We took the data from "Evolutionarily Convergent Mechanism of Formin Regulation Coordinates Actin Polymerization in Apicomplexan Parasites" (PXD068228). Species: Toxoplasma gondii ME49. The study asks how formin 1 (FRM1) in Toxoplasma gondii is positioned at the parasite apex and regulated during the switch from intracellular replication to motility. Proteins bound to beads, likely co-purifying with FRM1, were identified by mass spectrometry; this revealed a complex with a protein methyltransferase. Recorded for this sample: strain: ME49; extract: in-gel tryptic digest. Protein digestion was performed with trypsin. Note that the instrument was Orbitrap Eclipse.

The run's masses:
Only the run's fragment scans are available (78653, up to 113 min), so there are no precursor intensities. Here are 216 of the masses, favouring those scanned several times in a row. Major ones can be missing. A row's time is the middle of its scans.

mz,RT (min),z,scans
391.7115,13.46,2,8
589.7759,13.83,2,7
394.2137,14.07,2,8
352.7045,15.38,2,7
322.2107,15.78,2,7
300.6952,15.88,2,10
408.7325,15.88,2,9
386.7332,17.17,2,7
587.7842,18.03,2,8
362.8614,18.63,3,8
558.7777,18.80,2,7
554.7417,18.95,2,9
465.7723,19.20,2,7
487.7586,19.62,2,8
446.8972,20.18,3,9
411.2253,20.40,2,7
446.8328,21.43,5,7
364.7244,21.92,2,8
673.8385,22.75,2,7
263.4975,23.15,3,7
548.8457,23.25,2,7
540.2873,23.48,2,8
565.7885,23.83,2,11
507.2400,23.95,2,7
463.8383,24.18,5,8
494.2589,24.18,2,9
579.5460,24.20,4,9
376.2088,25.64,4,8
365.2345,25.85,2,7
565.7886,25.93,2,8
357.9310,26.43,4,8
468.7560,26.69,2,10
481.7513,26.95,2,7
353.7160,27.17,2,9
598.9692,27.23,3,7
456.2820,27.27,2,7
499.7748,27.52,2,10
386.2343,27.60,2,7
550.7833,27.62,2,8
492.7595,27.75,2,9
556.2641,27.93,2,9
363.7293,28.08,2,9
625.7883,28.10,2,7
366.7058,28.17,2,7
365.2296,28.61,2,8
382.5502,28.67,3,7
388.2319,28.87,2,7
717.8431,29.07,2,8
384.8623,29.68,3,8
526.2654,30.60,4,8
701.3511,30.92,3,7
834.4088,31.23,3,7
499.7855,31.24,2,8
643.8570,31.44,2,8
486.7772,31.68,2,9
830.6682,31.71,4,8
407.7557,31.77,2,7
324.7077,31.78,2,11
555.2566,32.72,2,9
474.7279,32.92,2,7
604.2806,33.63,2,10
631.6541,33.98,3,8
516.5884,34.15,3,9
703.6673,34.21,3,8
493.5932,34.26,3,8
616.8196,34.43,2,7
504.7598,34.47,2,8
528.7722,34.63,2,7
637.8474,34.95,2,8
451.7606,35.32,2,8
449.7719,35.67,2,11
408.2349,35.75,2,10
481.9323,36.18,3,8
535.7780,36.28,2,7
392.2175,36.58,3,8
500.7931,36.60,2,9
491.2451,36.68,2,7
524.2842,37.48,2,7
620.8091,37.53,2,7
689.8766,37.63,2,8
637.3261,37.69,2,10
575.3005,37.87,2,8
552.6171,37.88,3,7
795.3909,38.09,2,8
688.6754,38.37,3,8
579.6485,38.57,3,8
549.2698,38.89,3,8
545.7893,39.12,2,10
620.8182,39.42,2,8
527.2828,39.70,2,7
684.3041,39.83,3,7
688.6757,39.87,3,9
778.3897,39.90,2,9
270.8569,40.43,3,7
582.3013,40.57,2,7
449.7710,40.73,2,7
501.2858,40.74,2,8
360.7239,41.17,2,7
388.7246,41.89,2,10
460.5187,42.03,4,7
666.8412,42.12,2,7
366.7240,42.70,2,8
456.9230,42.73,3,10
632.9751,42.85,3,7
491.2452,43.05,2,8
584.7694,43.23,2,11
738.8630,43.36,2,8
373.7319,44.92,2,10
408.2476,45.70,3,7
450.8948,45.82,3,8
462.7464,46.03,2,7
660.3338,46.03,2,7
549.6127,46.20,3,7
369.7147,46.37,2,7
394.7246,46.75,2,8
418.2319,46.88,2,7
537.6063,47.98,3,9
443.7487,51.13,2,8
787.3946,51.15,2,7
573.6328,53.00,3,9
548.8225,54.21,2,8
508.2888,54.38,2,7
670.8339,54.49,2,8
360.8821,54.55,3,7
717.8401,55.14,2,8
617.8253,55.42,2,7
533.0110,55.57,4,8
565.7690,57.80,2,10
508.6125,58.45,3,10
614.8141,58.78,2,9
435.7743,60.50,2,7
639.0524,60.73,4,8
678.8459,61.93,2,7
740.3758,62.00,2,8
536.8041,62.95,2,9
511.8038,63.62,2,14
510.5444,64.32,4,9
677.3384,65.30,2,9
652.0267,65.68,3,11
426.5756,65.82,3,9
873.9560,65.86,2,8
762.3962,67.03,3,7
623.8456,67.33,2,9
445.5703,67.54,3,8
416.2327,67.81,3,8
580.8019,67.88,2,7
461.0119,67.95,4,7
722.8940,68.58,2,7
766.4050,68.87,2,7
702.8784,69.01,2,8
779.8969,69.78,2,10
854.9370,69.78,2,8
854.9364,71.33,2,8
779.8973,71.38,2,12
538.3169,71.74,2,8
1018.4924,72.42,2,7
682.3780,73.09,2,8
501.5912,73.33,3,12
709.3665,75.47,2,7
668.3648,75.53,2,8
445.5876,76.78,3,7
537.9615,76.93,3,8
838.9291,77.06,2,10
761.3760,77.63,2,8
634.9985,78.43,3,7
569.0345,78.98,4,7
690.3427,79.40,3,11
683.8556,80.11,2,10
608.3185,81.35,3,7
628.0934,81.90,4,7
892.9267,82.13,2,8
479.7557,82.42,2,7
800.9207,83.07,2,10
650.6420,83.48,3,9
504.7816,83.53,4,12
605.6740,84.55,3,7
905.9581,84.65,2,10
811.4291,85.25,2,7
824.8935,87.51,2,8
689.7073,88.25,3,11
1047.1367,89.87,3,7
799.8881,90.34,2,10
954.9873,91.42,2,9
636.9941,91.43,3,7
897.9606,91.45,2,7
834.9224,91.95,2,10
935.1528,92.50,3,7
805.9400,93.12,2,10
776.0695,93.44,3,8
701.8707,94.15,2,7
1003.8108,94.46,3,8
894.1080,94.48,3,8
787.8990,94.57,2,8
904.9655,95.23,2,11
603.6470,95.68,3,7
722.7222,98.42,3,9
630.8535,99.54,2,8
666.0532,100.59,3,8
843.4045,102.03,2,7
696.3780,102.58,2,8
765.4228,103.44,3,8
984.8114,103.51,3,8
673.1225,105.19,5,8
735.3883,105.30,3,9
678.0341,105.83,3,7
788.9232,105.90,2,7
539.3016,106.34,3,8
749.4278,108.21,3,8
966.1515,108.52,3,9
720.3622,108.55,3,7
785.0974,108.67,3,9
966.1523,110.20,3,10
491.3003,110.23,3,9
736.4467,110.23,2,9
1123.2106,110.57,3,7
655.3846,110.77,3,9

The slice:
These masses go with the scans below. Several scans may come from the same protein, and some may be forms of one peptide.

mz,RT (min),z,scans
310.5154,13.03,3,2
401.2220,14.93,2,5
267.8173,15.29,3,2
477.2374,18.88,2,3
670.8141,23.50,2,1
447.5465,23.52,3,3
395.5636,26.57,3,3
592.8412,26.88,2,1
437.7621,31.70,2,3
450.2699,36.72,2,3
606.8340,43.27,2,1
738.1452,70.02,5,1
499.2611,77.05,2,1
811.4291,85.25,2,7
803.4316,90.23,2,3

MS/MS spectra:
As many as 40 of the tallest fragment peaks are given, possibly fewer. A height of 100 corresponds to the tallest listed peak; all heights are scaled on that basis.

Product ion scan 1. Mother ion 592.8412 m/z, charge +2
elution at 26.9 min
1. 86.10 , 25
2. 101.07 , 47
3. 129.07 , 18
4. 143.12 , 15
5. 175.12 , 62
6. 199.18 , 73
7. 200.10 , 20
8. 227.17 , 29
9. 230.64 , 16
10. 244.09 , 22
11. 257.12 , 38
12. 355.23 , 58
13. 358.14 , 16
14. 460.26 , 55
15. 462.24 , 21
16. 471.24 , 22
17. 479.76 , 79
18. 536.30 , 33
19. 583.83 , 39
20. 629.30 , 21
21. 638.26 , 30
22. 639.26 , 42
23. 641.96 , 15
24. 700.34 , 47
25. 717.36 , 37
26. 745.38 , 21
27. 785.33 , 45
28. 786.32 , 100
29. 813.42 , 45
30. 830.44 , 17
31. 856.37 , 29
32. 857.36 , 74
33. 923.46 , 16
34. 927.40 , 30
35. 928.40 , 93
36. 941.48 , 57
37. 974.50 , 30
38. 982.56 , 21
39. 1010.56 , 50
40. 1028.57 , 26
Candidates:
  LIQLAADRER | 0.99
Assignments: 86.10 immonium L/I, 101.07 immonium Q, 175.12 y1, 199.18 a2, 227.17 b2, 355.23 b3, 460.26 y3, 471.24 y8-NH3++, 479.76 y8++, 536.30 y9++, 583.83 precursor-H2O++, 629.30 y5-NH3, 700.34 y6-NH3, 717.36 y6, 813.42 y7-NH3, 830.44 y7, 941.48 y8-NH3, 982.56 a9, 1010.56 b9

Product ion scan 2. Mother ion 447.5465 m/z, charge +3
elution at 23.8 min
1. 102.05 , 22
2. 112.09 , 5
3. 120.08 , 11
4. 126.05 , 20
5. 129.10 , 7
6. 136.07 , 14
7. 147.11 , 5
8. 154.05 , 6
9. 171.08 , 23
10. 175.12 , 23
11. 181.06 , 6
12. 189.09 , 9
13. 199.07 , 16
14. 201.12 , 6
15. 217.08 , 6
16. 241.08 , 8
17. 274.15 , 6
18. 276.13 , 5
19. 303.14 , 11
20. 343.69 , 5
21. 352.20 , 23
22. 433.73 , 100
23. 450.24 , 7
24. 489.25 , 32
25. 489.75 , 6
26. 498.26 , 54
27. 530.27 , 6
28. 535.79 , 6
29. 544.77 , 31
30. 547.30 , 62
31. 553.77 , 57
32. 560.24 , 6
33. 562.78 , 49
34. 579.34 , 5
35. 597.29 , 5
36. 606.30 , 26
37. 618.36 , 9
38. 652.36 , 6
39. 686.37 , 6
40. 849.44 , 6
Candidates:
  ESEEYRPFQR | 0.99
Assignments: 102.05 a1, 112.09 immonium R-NH3, 120.08 immonium F, 136.07 immonium Y, 175.12 y1, 189.09 a2, 199.07 b2-H2O, 217.08 b2, 274.15 y4++, 276.13 int FQ, 343.69 y5-NH3++, 352.20 y5++, 433.73 y6++, 450.24 y3, 489.25 y7-H2O++, 489.75 y7-NH3++, 498.26 y7++, 530.27 y4-NH3, 547.30 y4, 553.77 y8-H2O++, 562.78 y8++, 597.29 y9-H2O++, 606.30 y9++, 686.37 y5-NH3, 849.44 y6-NH3

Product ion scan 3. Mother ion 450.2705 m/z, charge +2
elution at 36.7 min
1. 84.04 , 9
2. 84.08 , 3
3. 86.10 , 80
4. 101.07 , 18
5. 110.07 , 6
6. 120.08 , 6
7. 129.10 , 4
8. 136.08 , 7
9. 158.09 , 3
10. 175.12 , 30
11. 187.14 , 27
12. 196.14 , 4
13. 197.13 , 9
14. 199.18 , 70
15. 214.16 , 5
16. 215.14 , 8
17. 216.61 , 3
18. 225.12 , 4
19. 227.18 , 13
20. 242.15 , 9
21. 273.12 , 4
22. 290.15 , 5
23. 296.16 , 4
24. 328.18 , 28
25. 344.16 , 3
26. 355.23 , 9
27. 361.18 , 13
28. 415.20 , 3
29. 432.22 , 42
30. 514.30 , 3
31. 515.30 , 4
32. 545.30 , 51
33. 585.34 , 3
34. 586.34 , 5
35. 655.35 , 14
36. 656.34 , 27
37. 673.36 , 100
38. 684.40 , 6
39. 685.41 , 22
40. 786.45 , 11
Compared with scan 1, the neutral mass is about 285.14 Da lighter. Recurring here: scan 1's b2, b3 and y1. Shifted by that mass: that scan's y6 to 432.22 (y4 here), y7 to 545.30 (y5 here).
Candidates:
  LIQLAADR | 0.99
Assignments: 84.04 immonium Q-NH3, 86.10 immonium L/I, 101.07 immonium Q, 158.09 y1-NH3, 175.12 y1, 199.18 a2, 214.16 int IQ-CO, 216.61 y4++, 227.18 b2, 242.15 int IQ, 273.12 y2-NH3, 290.15 y2, 328.18 y6-H2O++, 344.16 y3-NH3, 355.23 b3, 361.18 y3, 415.20 y4-NH3, 432.22 y4, 545.30 y5, 655.35 y6-H2O, 656.34 y6-NH3, 673.36 y6, 786.45 y7

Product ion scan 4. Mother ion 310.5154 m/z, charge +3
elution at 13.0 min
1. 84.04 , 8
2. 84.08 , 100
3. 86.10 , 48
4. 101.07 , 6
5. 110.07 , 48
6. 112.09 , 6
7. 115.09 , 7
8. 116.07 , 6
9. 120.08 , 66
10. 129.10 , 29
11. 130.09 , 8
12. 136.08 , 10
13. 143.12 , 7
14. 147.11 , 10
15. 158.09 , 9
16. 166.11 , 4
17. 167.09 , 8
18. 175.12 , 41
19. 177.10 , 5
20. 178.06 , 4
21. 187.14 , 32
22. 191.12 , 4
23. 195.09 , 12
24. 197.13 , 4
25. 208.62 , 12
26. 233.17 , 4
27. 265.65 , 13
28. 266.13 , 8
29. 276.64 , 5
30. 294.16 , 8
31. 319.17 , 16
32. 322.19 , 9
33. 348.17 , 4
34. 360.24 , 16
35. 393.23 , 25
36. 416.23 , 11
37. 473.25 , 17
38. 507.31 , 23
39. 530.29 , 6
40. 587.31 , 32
Candidates:
  KTLGHAFR | 0.99
Assignments: 84.08 immonium K-NH3, 86.10 immonium L/I, 110.07 immonium H, 112.09 immonium R-NH3, 120.08 immonium F, 158.09 y1-NH3, 167.09 int GH-CO, 175.12 y1, 195.09 int GH, 265.65 y4++, 266.13 int GHA, 294.16 y5++, 322.19 y2, 393.23 y3, 530.29 y4, 587.31 y5

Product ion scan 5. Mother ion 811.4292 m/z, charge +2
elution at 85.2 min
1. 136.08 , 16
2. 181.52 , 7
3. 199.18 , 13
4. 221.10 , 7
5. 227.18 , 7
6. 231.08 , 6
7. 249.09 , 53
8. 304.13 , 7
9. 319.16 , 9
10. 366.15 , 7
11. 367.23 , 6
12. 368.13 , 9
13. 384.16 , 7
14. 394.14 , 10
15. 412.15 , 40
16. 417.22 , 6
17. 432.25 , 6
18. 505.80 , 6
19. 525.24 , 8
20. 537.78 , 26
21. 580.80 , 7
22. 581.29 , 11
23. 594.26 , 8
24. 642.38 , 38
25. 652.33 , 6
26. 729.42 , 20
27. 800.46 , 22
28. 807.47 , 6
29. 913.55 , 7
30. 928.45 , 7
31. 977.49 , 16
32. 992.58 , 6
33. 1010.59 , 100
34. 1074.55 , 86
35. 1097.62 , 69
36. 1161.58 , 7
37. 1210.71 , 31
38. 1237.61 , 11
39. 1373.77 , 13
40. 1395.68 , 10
Candidates:
  M(ox)TYLSPIASPLLDGK | 0.99
Assignments: 136.08 immonium Y, 221.10 a2, 231.08 b2-H2O, 249.09 b2, 319.16 y3, 384.16 a3, 394.14 b3-H2O, 412.15 b3, 432.25 y4, 505.80 y10++, 525.24 b4, 594.26 b5-H2O, 642.38 y6, 729.42 y7, 800.46 y8, 913.55 y9, 992.58 y10-H2O, 1010.59 y10, 1097.62 y11, 1210.71 y12, 1373.77 y13
Looks chimeric with: LLGTYPPDISAFAEK/2 at m/z 811.43, with 227.18 b2, 652.33 y6, 977.49 y9, 1074.55 y10, 1237.61 y11, 1395.68 y13

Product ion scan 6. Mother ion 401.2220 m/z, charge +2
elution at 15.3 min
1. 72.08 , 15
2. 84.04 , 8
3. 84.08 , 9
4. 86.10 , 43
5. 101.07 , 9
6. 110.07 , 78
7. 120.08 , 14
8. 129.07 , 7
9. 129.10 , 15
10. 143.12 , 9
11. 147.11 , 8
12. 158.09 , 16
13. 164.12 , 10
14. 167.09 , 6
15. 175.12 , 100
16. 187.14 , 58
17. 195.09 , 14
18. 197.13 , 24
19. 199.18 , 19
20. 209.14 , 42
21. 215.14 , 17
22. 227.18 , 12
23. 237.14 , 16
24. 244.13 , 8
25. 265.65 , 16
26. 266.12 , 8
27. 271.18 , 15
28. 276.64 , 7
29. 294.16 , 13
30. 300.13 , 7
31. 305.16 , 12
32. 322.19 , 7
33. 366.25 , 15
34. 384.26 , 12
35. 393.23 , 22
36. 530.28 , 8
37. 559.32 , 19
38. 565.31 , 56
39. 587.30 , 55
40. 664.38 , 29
Compared with scan 4, this peptide measures about 128.09 Da lighter. Shared peaks include scan 4's y1, y2, y3, y4, y4++, y5 and y5++.
Candidates:
  TLGHAFR | 0.99
Assignments: 86.10 immonium L/I, 110.07 immonium H, 120.08 immonium F, 158.09 y1-NH3, 167.09 int GH-CO, 175.12 y1, 187.14 a2, 195.09 int GH, 197.13 b2-H2O, 215.14 b2, 265.65 y4++, 266.12 int GHA, 294.16 y5++, 305.16 y2-NH3, 322.19 y2, 393.23 y3, 530.28 y4, 587.30 y5

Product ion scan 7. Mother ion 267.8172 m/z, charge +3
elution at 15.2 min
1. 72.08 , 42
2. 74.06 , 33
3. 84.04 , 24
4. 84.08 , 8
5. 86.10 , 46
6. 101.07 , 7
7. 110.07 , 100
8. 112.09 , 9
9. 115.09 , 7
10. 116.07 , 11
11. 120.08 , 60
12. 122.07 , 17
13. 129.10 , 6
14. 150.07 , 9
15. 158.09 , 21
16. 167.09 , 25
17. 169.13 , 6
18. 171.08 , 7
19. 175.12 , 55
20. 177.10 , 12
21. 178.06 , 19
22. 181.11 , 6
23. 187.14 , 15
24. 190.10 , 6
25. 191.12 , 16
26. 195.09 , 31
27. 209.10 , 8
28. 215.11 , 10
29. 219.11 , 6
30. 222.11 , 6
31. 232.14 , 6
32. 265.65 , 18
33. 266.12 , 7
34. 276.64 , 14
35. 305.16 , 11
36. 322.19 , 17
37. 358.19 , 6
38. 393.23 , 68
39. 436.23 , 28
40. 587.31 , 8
Same neutral mass as scan 6, at another charge and at about the same time. Shared peaks include scan 6's y1, y2, y3, y4++ and y5.
Candidates:
  TLGHAFR | 0.99
Assignments: 74.06 a1, 86.10 immonium L/I, 110.07 immonium H, 112.09 immonium R-NH3, 120.08 immonium F, 158.09 y1-NH3, 167.09 int GH-CO, 175.12 y1, 181.11 int HA-CO, 187.14 a2, 191.12 int AF-CO, 195.09 int GH, 209.10 int HA, 219.11 int AF, 265.65 y4++, 266.12 int GHA, 305.16 y2-NH3, 322.19 y2, 393.23 y3, 587.31 y5

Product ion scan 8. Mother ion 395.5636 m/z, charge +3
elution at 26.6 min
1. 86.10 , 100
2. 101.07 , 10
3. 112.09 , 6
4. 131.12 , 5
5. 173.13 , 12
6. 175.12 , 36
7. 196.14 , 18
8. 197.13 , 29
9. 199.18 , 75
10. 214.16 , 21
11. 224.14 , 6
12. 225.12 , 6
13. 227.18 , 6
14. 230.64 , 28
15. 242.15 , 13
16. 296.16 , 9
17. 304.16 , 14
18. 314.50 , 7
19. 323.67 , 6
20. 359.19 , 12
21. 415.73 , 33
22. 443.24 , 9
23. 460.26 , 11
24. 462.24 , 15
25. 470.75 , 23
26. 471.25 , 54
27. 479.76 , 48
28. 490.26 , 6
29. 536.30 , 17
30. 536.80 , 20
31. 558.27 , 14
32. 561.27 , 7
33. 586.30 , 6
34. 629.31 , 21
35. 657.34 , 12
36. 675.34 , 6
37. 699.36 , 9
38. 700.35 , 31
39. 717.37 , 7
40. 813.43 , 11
The same neutral mass as scan 1, in a different charge state and at about the same time. Recurring here: that scan's b2, y1, y3, y6, y8++ and y9++.
Candidates:
  LIQLAADRER | 0.99
Assignments: 86.10 immonium L/I, 101.07 immonium Q, 112.09 immonium R-NH3, 175.12 y1, 199.18 a2, 214.16 int IQ-CO, 227.18 b2, 230.64 y3++, 242.15 int IQ, 304.16 y2, 323.67 y5++, 359.19 y6++, 415.73 y7++, 443.24 y3-NH3, 460.26 y3, 470.75 y8-H2O++, 471.25 y8-NH3++, 479.76 y8++, 536.30 y9++, 536.80 y9++ isotope, 558.27 y4-NH3, 629.31 y5-NH3, 699.36 y6-H2O, 700.35 y6-NH3, 717.37 y6, 813.43 y7-NH3

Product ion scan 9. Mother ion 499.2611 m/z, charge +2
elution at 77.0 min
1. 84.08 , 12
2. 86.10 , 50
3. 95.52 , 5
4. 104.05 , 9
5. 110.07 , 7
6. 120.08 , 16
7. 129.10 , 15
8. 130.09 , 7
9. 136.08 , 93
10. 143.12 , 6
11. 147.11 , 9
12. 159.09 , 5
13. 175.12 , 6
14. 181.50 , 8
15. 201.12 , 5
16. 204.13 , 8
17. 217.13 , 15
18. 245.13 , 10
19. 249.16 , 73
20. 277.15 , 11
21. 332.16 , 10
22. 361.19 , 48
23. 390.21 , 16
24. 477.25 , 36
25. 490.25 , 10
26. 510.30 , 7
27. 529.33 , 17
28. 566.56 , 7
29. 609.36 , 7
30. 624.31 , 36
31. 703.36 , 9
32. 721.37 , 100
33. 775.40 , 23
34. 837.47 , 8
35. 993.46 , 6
Candidates:
  YLPFSWGK | 0.99
Assignments: 84.08 immonium K-NH3, 86.10 immonium L/I, 120.08 immonium F, 129.10 y1-H2O, 130.09 y1-NH3, 136.08 immonium Y, 147.11 y1, 159.09 immonium W, 204.13 y2, 217.13 int PF-CO, 245.13 int PF, 249.16 a2, 277.15 b2, 332.16 int PFS, 361.19 y6++, 390.21 y3, 477.25 y4, 624.31 y5, 703.36 y6-H2O, 721.37 y6

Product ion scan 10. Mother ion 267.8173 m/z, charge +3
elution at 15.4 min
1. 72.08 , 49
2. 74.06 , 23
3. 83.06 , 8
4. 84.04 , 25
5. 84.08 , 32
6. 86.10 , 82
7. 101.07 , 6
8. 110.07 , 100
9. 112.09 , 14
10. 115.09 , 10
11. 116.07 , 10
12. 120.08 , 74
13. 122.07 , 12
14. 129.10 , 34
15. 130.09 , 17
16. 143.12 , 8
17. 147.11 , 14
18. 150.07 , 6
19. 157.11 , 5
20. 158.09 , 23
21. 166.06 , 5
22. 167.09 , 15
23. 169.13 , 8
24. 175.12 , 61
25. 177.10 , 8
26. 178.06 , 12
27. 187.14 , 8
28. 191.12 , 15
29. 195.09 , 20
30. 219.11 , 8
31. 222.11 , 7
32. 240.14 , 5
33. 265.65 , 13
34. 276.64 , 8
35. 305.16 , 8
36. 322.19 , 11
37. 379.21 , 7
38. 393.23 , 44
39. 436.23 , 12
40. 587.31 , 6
Same precursor as scan 7 and at about the same time. Shared peaks include scan 7's y1, y2, y3, y4++ and y5.
Candidates:
  TLGHAFR | 0.99
Assignments: 74.06 a1, 86.10 immonium L/I, 110.07 immonium H, 112.09 immonium R-NH3, 120.08 immonium F, 157.11 y1-H2O, 158.09 y1-NH3, 167.09 int GH-CO, 175.12 y1, 187.14 a2, 191.12 int AF-CO, 195.09 int GH, 219.11 int AF, 265.65 y4++, 305.16 y2-NH3, 322.19 y2, 379.21 int LGHA, 393.23 y3, 587.31 y5

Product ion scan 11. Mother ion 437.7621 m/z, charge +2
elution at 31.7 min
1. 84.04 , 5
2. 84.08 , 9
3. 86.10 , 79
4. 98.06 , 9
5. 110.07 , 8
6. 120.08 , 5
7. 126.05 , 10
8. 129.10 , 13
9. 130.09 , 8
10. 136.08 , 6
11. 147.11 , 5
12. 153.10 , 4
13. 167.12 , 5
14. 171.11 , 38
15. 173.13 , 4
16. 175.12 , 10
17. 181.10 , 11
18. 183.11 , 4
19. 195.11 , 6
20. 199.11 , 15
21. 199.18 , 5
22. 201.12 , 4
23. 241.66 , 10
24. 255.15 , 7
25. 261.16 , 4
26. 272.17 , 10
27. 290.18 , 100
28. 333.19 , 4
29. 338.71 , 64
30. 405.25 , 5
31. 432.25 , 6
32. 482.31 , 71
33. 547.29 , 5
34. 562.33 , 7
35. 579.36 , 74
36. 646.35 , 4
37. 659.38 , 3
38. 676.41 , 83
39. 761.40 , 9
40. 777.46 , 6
Candidates:
  PTPPPLPR | 0.90
Assignments: 86.10 immonium L/I, 167.12 int PP-CO, 171.11 a2, 175.12 y1, 181.10 b2-H2O, 195.11 int PP, 199.11 b2, 241.66 y4++, 255.15 y2-NH3, 272.17 y2, 290.18 y5++, 338.71 y6++, 405.25 int PPPL, 482.31 y4, 562.33 y5-NH3, 579.36 y5, 659.38 y6-NH3, 676.41 y6, 777.46 y7

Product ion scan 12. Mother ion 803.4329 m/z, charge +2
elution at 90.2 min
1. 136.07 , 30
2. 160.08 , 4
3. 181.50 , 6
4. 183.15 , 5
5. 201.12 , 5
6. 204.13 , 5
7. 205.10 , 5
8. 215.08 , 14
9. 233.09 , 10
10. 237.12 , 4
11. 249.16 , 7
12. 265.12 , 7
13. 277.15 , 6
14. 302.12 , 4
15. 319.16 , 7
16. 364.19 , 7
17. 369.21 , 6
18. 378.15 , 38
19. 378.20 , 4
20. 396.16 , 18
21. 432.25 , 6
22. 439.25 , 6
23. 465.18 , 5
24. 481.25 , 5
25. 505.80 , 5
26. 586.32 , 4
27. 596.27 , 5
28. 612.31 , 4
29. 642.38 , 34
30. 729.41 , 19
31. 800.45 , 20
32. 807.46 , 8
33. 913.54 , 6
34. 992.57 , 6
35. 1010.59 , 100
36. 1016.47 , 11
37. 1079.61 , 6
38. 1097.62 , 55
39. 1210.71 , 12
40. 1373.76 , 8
Relative to scan 5, this peptide measures about 15.99 Da lighter. The peaks in common include that scan's y7, y8, y9, y10, y10++, y11, y12 and y13. Moved by the same mass: scan 5's b2 to 233.09, b3 to 396.16.
Candidates:
  MTYLSPIASPLLDGK | 0.99
Assignments: 136.07 immonium Y, 201.12 int LS, 204.13 y2, 205.10 a2, 215.08 b2-H2O, 233.09 b2, 237.12 int TY-CO, 249.16 int YL-CO, 265.12 int TY, 277.15 int YL, 319.16 y3, 364.19 int YLS, 369.21 int SPIA, 378.15 b3-H2O, 378.20 int TYL, 396.16 b3, 432.25 y4, 439.25 int PLLD, 505.80 y10++, 596.27 b5, 642.38 y6, 729.41 y7, 800.45 y8, 913.54 y9, 992.57 y10-H2O, 1010.59 y10, 1079.61 y11-H2O, 1097.62 y11, 1210.71 y12, 1373.76 y13

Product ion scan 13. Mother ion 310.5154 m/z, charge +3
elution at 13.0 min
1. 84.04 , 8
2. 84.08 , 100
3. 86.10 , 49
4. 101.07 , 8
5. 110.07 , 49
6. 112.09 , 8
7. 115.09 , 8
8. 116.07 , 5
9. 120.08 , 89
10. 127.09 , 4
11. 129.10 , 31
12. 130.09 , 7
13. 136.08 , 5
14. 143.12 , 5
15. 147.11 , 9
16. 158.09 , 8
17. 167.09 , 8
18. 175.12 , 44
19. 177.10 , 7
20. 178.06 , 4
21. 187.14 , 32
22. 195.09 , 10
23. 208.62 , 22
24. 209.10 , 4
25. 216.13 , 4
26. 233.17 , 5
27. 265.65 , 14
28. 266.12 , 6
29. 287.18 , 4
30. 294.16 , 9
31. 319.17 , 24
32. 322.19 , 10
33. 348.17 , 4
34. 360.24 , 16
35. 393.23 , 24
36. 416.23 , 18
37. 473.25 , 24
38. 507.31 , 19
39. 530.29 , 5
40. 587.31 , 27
Same precursor as scan 4 and at about the same time. Recurring here: scan 4's y1, y2, y3, y4, y4++, y5 and y5++.
Candidates:
  KTLGHAFR | 0.99
Assignments: 84.08 immonium K-NH3, 86.10 immonium L/I, 110.07 immonium H, 112.09 immonium R-NH3, 120.08 immonium F, 158.09 y1-NH3, 167.09 int GH-CO, 175.12 y1, 195.09 int GH, 209.10 int HA, 265.65 y4++, 266.12 int GHA, 294.16 y5++, 322.19 y2, 393.23 y3, 530.29 y4, 587.31 y5

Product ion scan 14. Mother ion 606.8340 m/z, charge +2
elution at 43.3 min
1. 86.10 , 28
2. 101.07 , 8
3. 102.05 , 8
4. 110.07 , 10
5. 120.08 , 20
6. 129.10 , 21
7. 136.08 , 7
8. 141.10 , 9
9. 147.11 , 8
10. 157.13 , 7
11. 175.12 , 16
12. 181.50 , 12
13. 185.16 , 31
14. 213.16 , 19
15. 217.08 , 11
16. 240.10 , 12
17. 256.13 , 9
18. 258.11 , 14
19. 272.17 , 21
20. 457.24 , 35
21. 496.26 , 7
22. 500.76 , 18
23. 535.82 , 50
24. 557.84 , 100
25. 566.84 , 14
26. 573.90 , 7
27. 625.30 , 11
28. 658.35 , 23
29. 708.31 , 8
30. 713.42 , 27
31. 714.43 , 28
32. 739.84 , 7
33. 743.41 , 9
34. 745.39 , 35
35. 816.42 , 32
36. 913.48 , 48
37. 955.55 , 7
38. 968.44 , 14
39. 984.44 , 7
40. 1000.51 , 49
Candidates:
  LVSPASGLSEPR | 0.99
Assignments: 86.10 immonium L/I, 102.05 immonium E, 175.12 y1, 185.16 a2, 213.16 b2, 217.08 int SE, 256.13 int SPA, 272.17 y2, 457.24 y9++, 500.76 y10++, 658.35 y6, 745.39 y7, 816.42 y8, 913.48 y9, 1000.51 y10

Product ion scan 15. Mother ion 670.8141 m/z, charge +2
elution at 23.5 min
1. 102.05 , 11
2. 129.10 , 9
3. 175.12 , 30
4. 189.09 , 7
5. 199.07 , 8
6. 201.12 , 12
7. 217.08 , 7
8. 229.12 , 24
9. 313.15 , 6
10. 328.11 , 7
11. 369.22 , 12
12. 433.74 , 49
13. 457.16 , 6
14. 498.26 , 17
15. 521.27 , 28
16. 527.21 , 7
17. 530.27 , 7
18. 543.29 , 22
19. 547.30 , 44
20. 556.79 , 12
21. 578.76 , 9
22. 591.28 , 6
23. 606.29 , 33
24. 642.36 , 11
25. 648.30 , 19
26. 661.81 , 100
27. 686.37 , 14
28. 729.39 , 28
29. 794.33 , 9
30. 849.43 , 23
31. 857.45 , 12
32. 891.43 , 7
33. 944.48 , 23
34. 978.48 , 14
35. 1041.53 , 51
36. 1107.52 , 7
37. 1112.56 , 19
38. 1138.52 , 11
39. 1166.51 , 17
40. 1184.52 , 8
The same neutral mass as scan 2, at another charge and at about the same time. Recurring here: that scan's b2, y1, y4, y6++, y7++ and y9++.
Candidates:
  ESEEYRPFQR | 0.99
Assignments: 102.05 a1, 175.12 y1, 189.09 a2, 199.07 b2-H2O, 217.08 b2, 328.11 b3-H2O, 433.74 y6++, 457.16 b4-H2O, 498.26 y7++, 530.27 y4-NH3, 547.30 y4, 606.29 y9++, 661.81 precursor-H2O++, 686.37 y5-NH3, 794.33 b6, 849.43 y6-NH3, 978.48 y7-NH3, 1107.52 y8-NH3, 1138.52 a9, 1166.51 b9

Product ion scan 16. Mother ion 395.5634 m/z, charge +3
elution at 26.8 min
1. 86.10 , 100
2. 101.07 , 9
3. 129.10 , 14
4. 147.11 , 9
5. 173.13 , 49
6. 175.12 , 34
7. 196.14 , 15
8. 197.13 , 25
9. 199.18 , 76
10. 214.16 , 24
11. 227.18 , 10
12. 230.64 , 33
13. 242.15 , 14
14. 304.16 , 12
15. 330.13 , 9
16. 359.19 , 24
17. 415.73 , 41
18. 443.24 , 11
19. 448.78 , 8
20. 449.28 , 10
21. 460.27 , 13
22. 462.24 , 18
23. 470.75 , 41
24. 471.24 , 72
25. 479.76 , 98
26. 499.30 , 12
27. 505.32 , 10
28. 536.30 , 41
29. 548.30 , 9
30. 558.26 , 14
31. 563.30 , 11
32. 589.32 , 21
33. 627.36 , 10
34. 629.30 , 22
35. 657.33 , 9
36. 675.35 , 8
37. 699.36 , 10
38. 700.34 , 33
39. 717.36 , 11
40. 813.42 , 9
Same neutral mass as scan 1, in a different charge state and at about the same time. Recurring here: scan 1's b2, y1, y3, y6, y8++ and y9++.
Candidates:
  LIQLAADRER | 0.99
Assignments: 86.10 immonium L/I, 101.07 immonium Q, 175.12 y1, 199.18 a2, 214.16 int IQ-CO, 227.18 b2, 230.64 y3++, 242.15 int IQ, 304.16 y2, 359.19 y6++, 415.73 y7++, 443.24 y3-NH3, 460.27 y3, 470.75 y8-H2O++, 471.24 y8-NH3++, 479.76 y8++, 536.30 y9++, 558.26 y4-NH3, 629.30 y5-NH3, 699.36 y6-H2O, 700.34 y6-NH3, 717.36 y6, 813.42 y7-NH3

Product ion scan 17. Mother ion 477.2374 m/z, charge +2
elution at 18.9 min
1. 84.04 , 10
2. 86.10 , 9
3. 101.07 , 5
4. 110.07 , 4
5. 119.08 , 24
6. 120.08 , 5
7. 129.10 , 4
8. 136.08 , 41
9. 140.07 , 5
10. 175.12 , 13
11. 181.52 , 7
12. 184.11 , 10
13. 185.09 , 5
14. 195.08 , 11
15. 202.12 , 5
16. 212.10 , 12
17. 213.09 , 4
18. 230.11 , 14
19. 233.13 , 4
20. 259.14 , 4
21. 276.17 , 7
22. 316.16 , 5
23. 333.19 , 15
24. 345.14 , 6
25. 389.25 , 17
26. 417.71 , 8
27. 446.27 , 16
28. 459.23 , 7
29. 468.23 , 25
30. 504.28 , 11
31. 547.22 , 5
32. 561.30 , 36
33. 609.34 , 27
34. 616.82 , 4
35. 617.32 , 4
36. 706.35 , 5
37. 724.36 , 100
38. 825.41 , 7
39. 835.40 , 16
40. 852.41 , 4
Candidates:
  QTYGDITR | 0.99
Assignments: 84.04 immonium Q-NH3, 86.10 immonium L/I, 101.07 a1, 136.08 immonium Y, 175.12 y1, 202.12 a2, 212.10 b2-H2O, 213.09 b2-NH3, 230.11 b2, 259.14 y2-NH3, 276.17 y2, 389.25 y3, 468.23 precursor-H2O++, 504.28 y4, 547.22 b5-H2O, 561.30 y5, 706.35 y6-H2O, 724.36 y6, 825.41 y7

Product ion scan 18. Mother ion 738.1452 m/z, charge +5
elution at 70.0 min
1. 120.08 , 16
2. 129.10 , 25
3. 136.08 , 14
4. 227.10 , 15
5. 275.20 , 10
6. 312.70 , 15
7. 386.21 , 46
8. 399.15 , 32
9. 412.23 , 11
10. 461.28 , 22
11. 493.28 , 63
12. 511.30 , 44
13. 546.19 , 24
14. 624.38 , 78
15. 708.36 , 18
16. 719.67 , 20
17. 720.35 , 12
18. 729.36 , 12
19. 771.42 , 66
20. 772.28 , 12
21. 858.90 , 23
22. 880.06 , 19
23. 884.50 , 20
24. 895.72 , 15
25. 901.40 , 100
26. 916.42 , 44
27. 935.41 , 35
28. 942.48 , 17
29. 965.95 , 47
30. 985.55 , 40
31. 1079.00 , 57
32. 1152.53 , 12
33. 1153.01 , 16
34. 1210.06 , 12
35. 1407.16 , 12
Candidates:
  RPASVIM(ox)ITPGEDM(ox)PEVDGEDSEEKFEEVYKK | 0.90
Assignments: 120.08 immonium F, 129.10 y1-H2O, 136.08 immonium Y, 227.10 int PE, 312.70 b6++, 386.21 b7++, 399.15 int PGED, 412.23 b4, 493.28 b9++, 511.30 b5, 546.19 int PGEDM(ox), 624.38 b6, 708.36 y11++, 719.67 y18+++, 771.42 b7, 858.90 y14++, 884.50 b8, 901.40 y23+++, 916.42 y15++, 942.48 y7, 965.95 y16++, 985.55 b9, 1079.00 b20++, 1152.53 y19++

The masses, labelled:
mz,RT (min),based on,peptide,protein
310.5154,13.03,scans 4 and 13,KTLGHAFR,"60S ribosomal protein L7a, putative (A0A125YHF9)"
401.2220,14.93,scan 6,TLGHAFR,"60S ribosomal protein L7a, putative (A0A125YHF9)"
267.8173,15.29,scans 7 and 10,TLGHAFR,"60S ribosomal protein L7a, putative (A0A125YHF9)"
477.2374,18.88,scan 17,QTYGDITR,"RER1 protein, putative (A0A125YZA5)"
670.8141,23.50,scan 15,ESEEYRPFQR,"RER1 protein, putative (A0A125YZA5)"
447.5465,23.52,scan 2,ESEEYRPFQR,"RER1 protein, putative (A0A125YZA5)"
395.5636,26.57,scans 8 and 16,LIQLAADRER,"60S ribosomal protein L7a, putative (A0A125YHF9)"
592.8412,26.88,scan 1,LIQLAADRER,"60S ribosomal protein L7a, putative (A0A125YHF9)"
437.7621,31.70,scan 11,PTPPPLPR,-
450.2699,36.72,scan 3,LIQLAADR,"60S ribosomal protein L7a, putative (A0A125YHF9)"
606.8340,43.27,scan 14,LVSPASGLSEPR,Tyrosine kinase-like (TKL) protein (S8GIU3)
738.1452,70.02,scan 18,RPASVIM(ox)ITPGEDM(ox)PEVDGEDSEEKFEEVYKK,"60S ribosomal protein L7a, putative (A0A125YHF9)"
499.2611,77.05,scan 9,YLPFSWGK,"RER1 protein, putative (A0A125YZA5)"
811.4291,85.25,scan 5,M(ox)TYLSPIASPLLDGK,"60S ribosomal protein L7a, putative (A0A125YHF9)"
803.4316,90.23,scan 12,MTYLSPIASPLLDGK,"60S ribosomal protein L7a, putative (A0A125YHF9)"

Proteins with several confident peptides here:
- Scans 1, 3, 4, 5, 6, 7, 8, 10, 12, 13, 16 and 18: 6 peptides of 60S ribosomal protein L7a, putative (TGME49_313560, A0A125YHF9). These scans cover residues 13-27, 35-44, 120-127 and 130-161 of its 173 residues.
- Scans 2, 9, 15 and 17: 3 peptides of RER1 protein, putative (TGME49_291300, A0A125YZA5). These scans cover residues 99-108 and 168-183 of its 222 residues.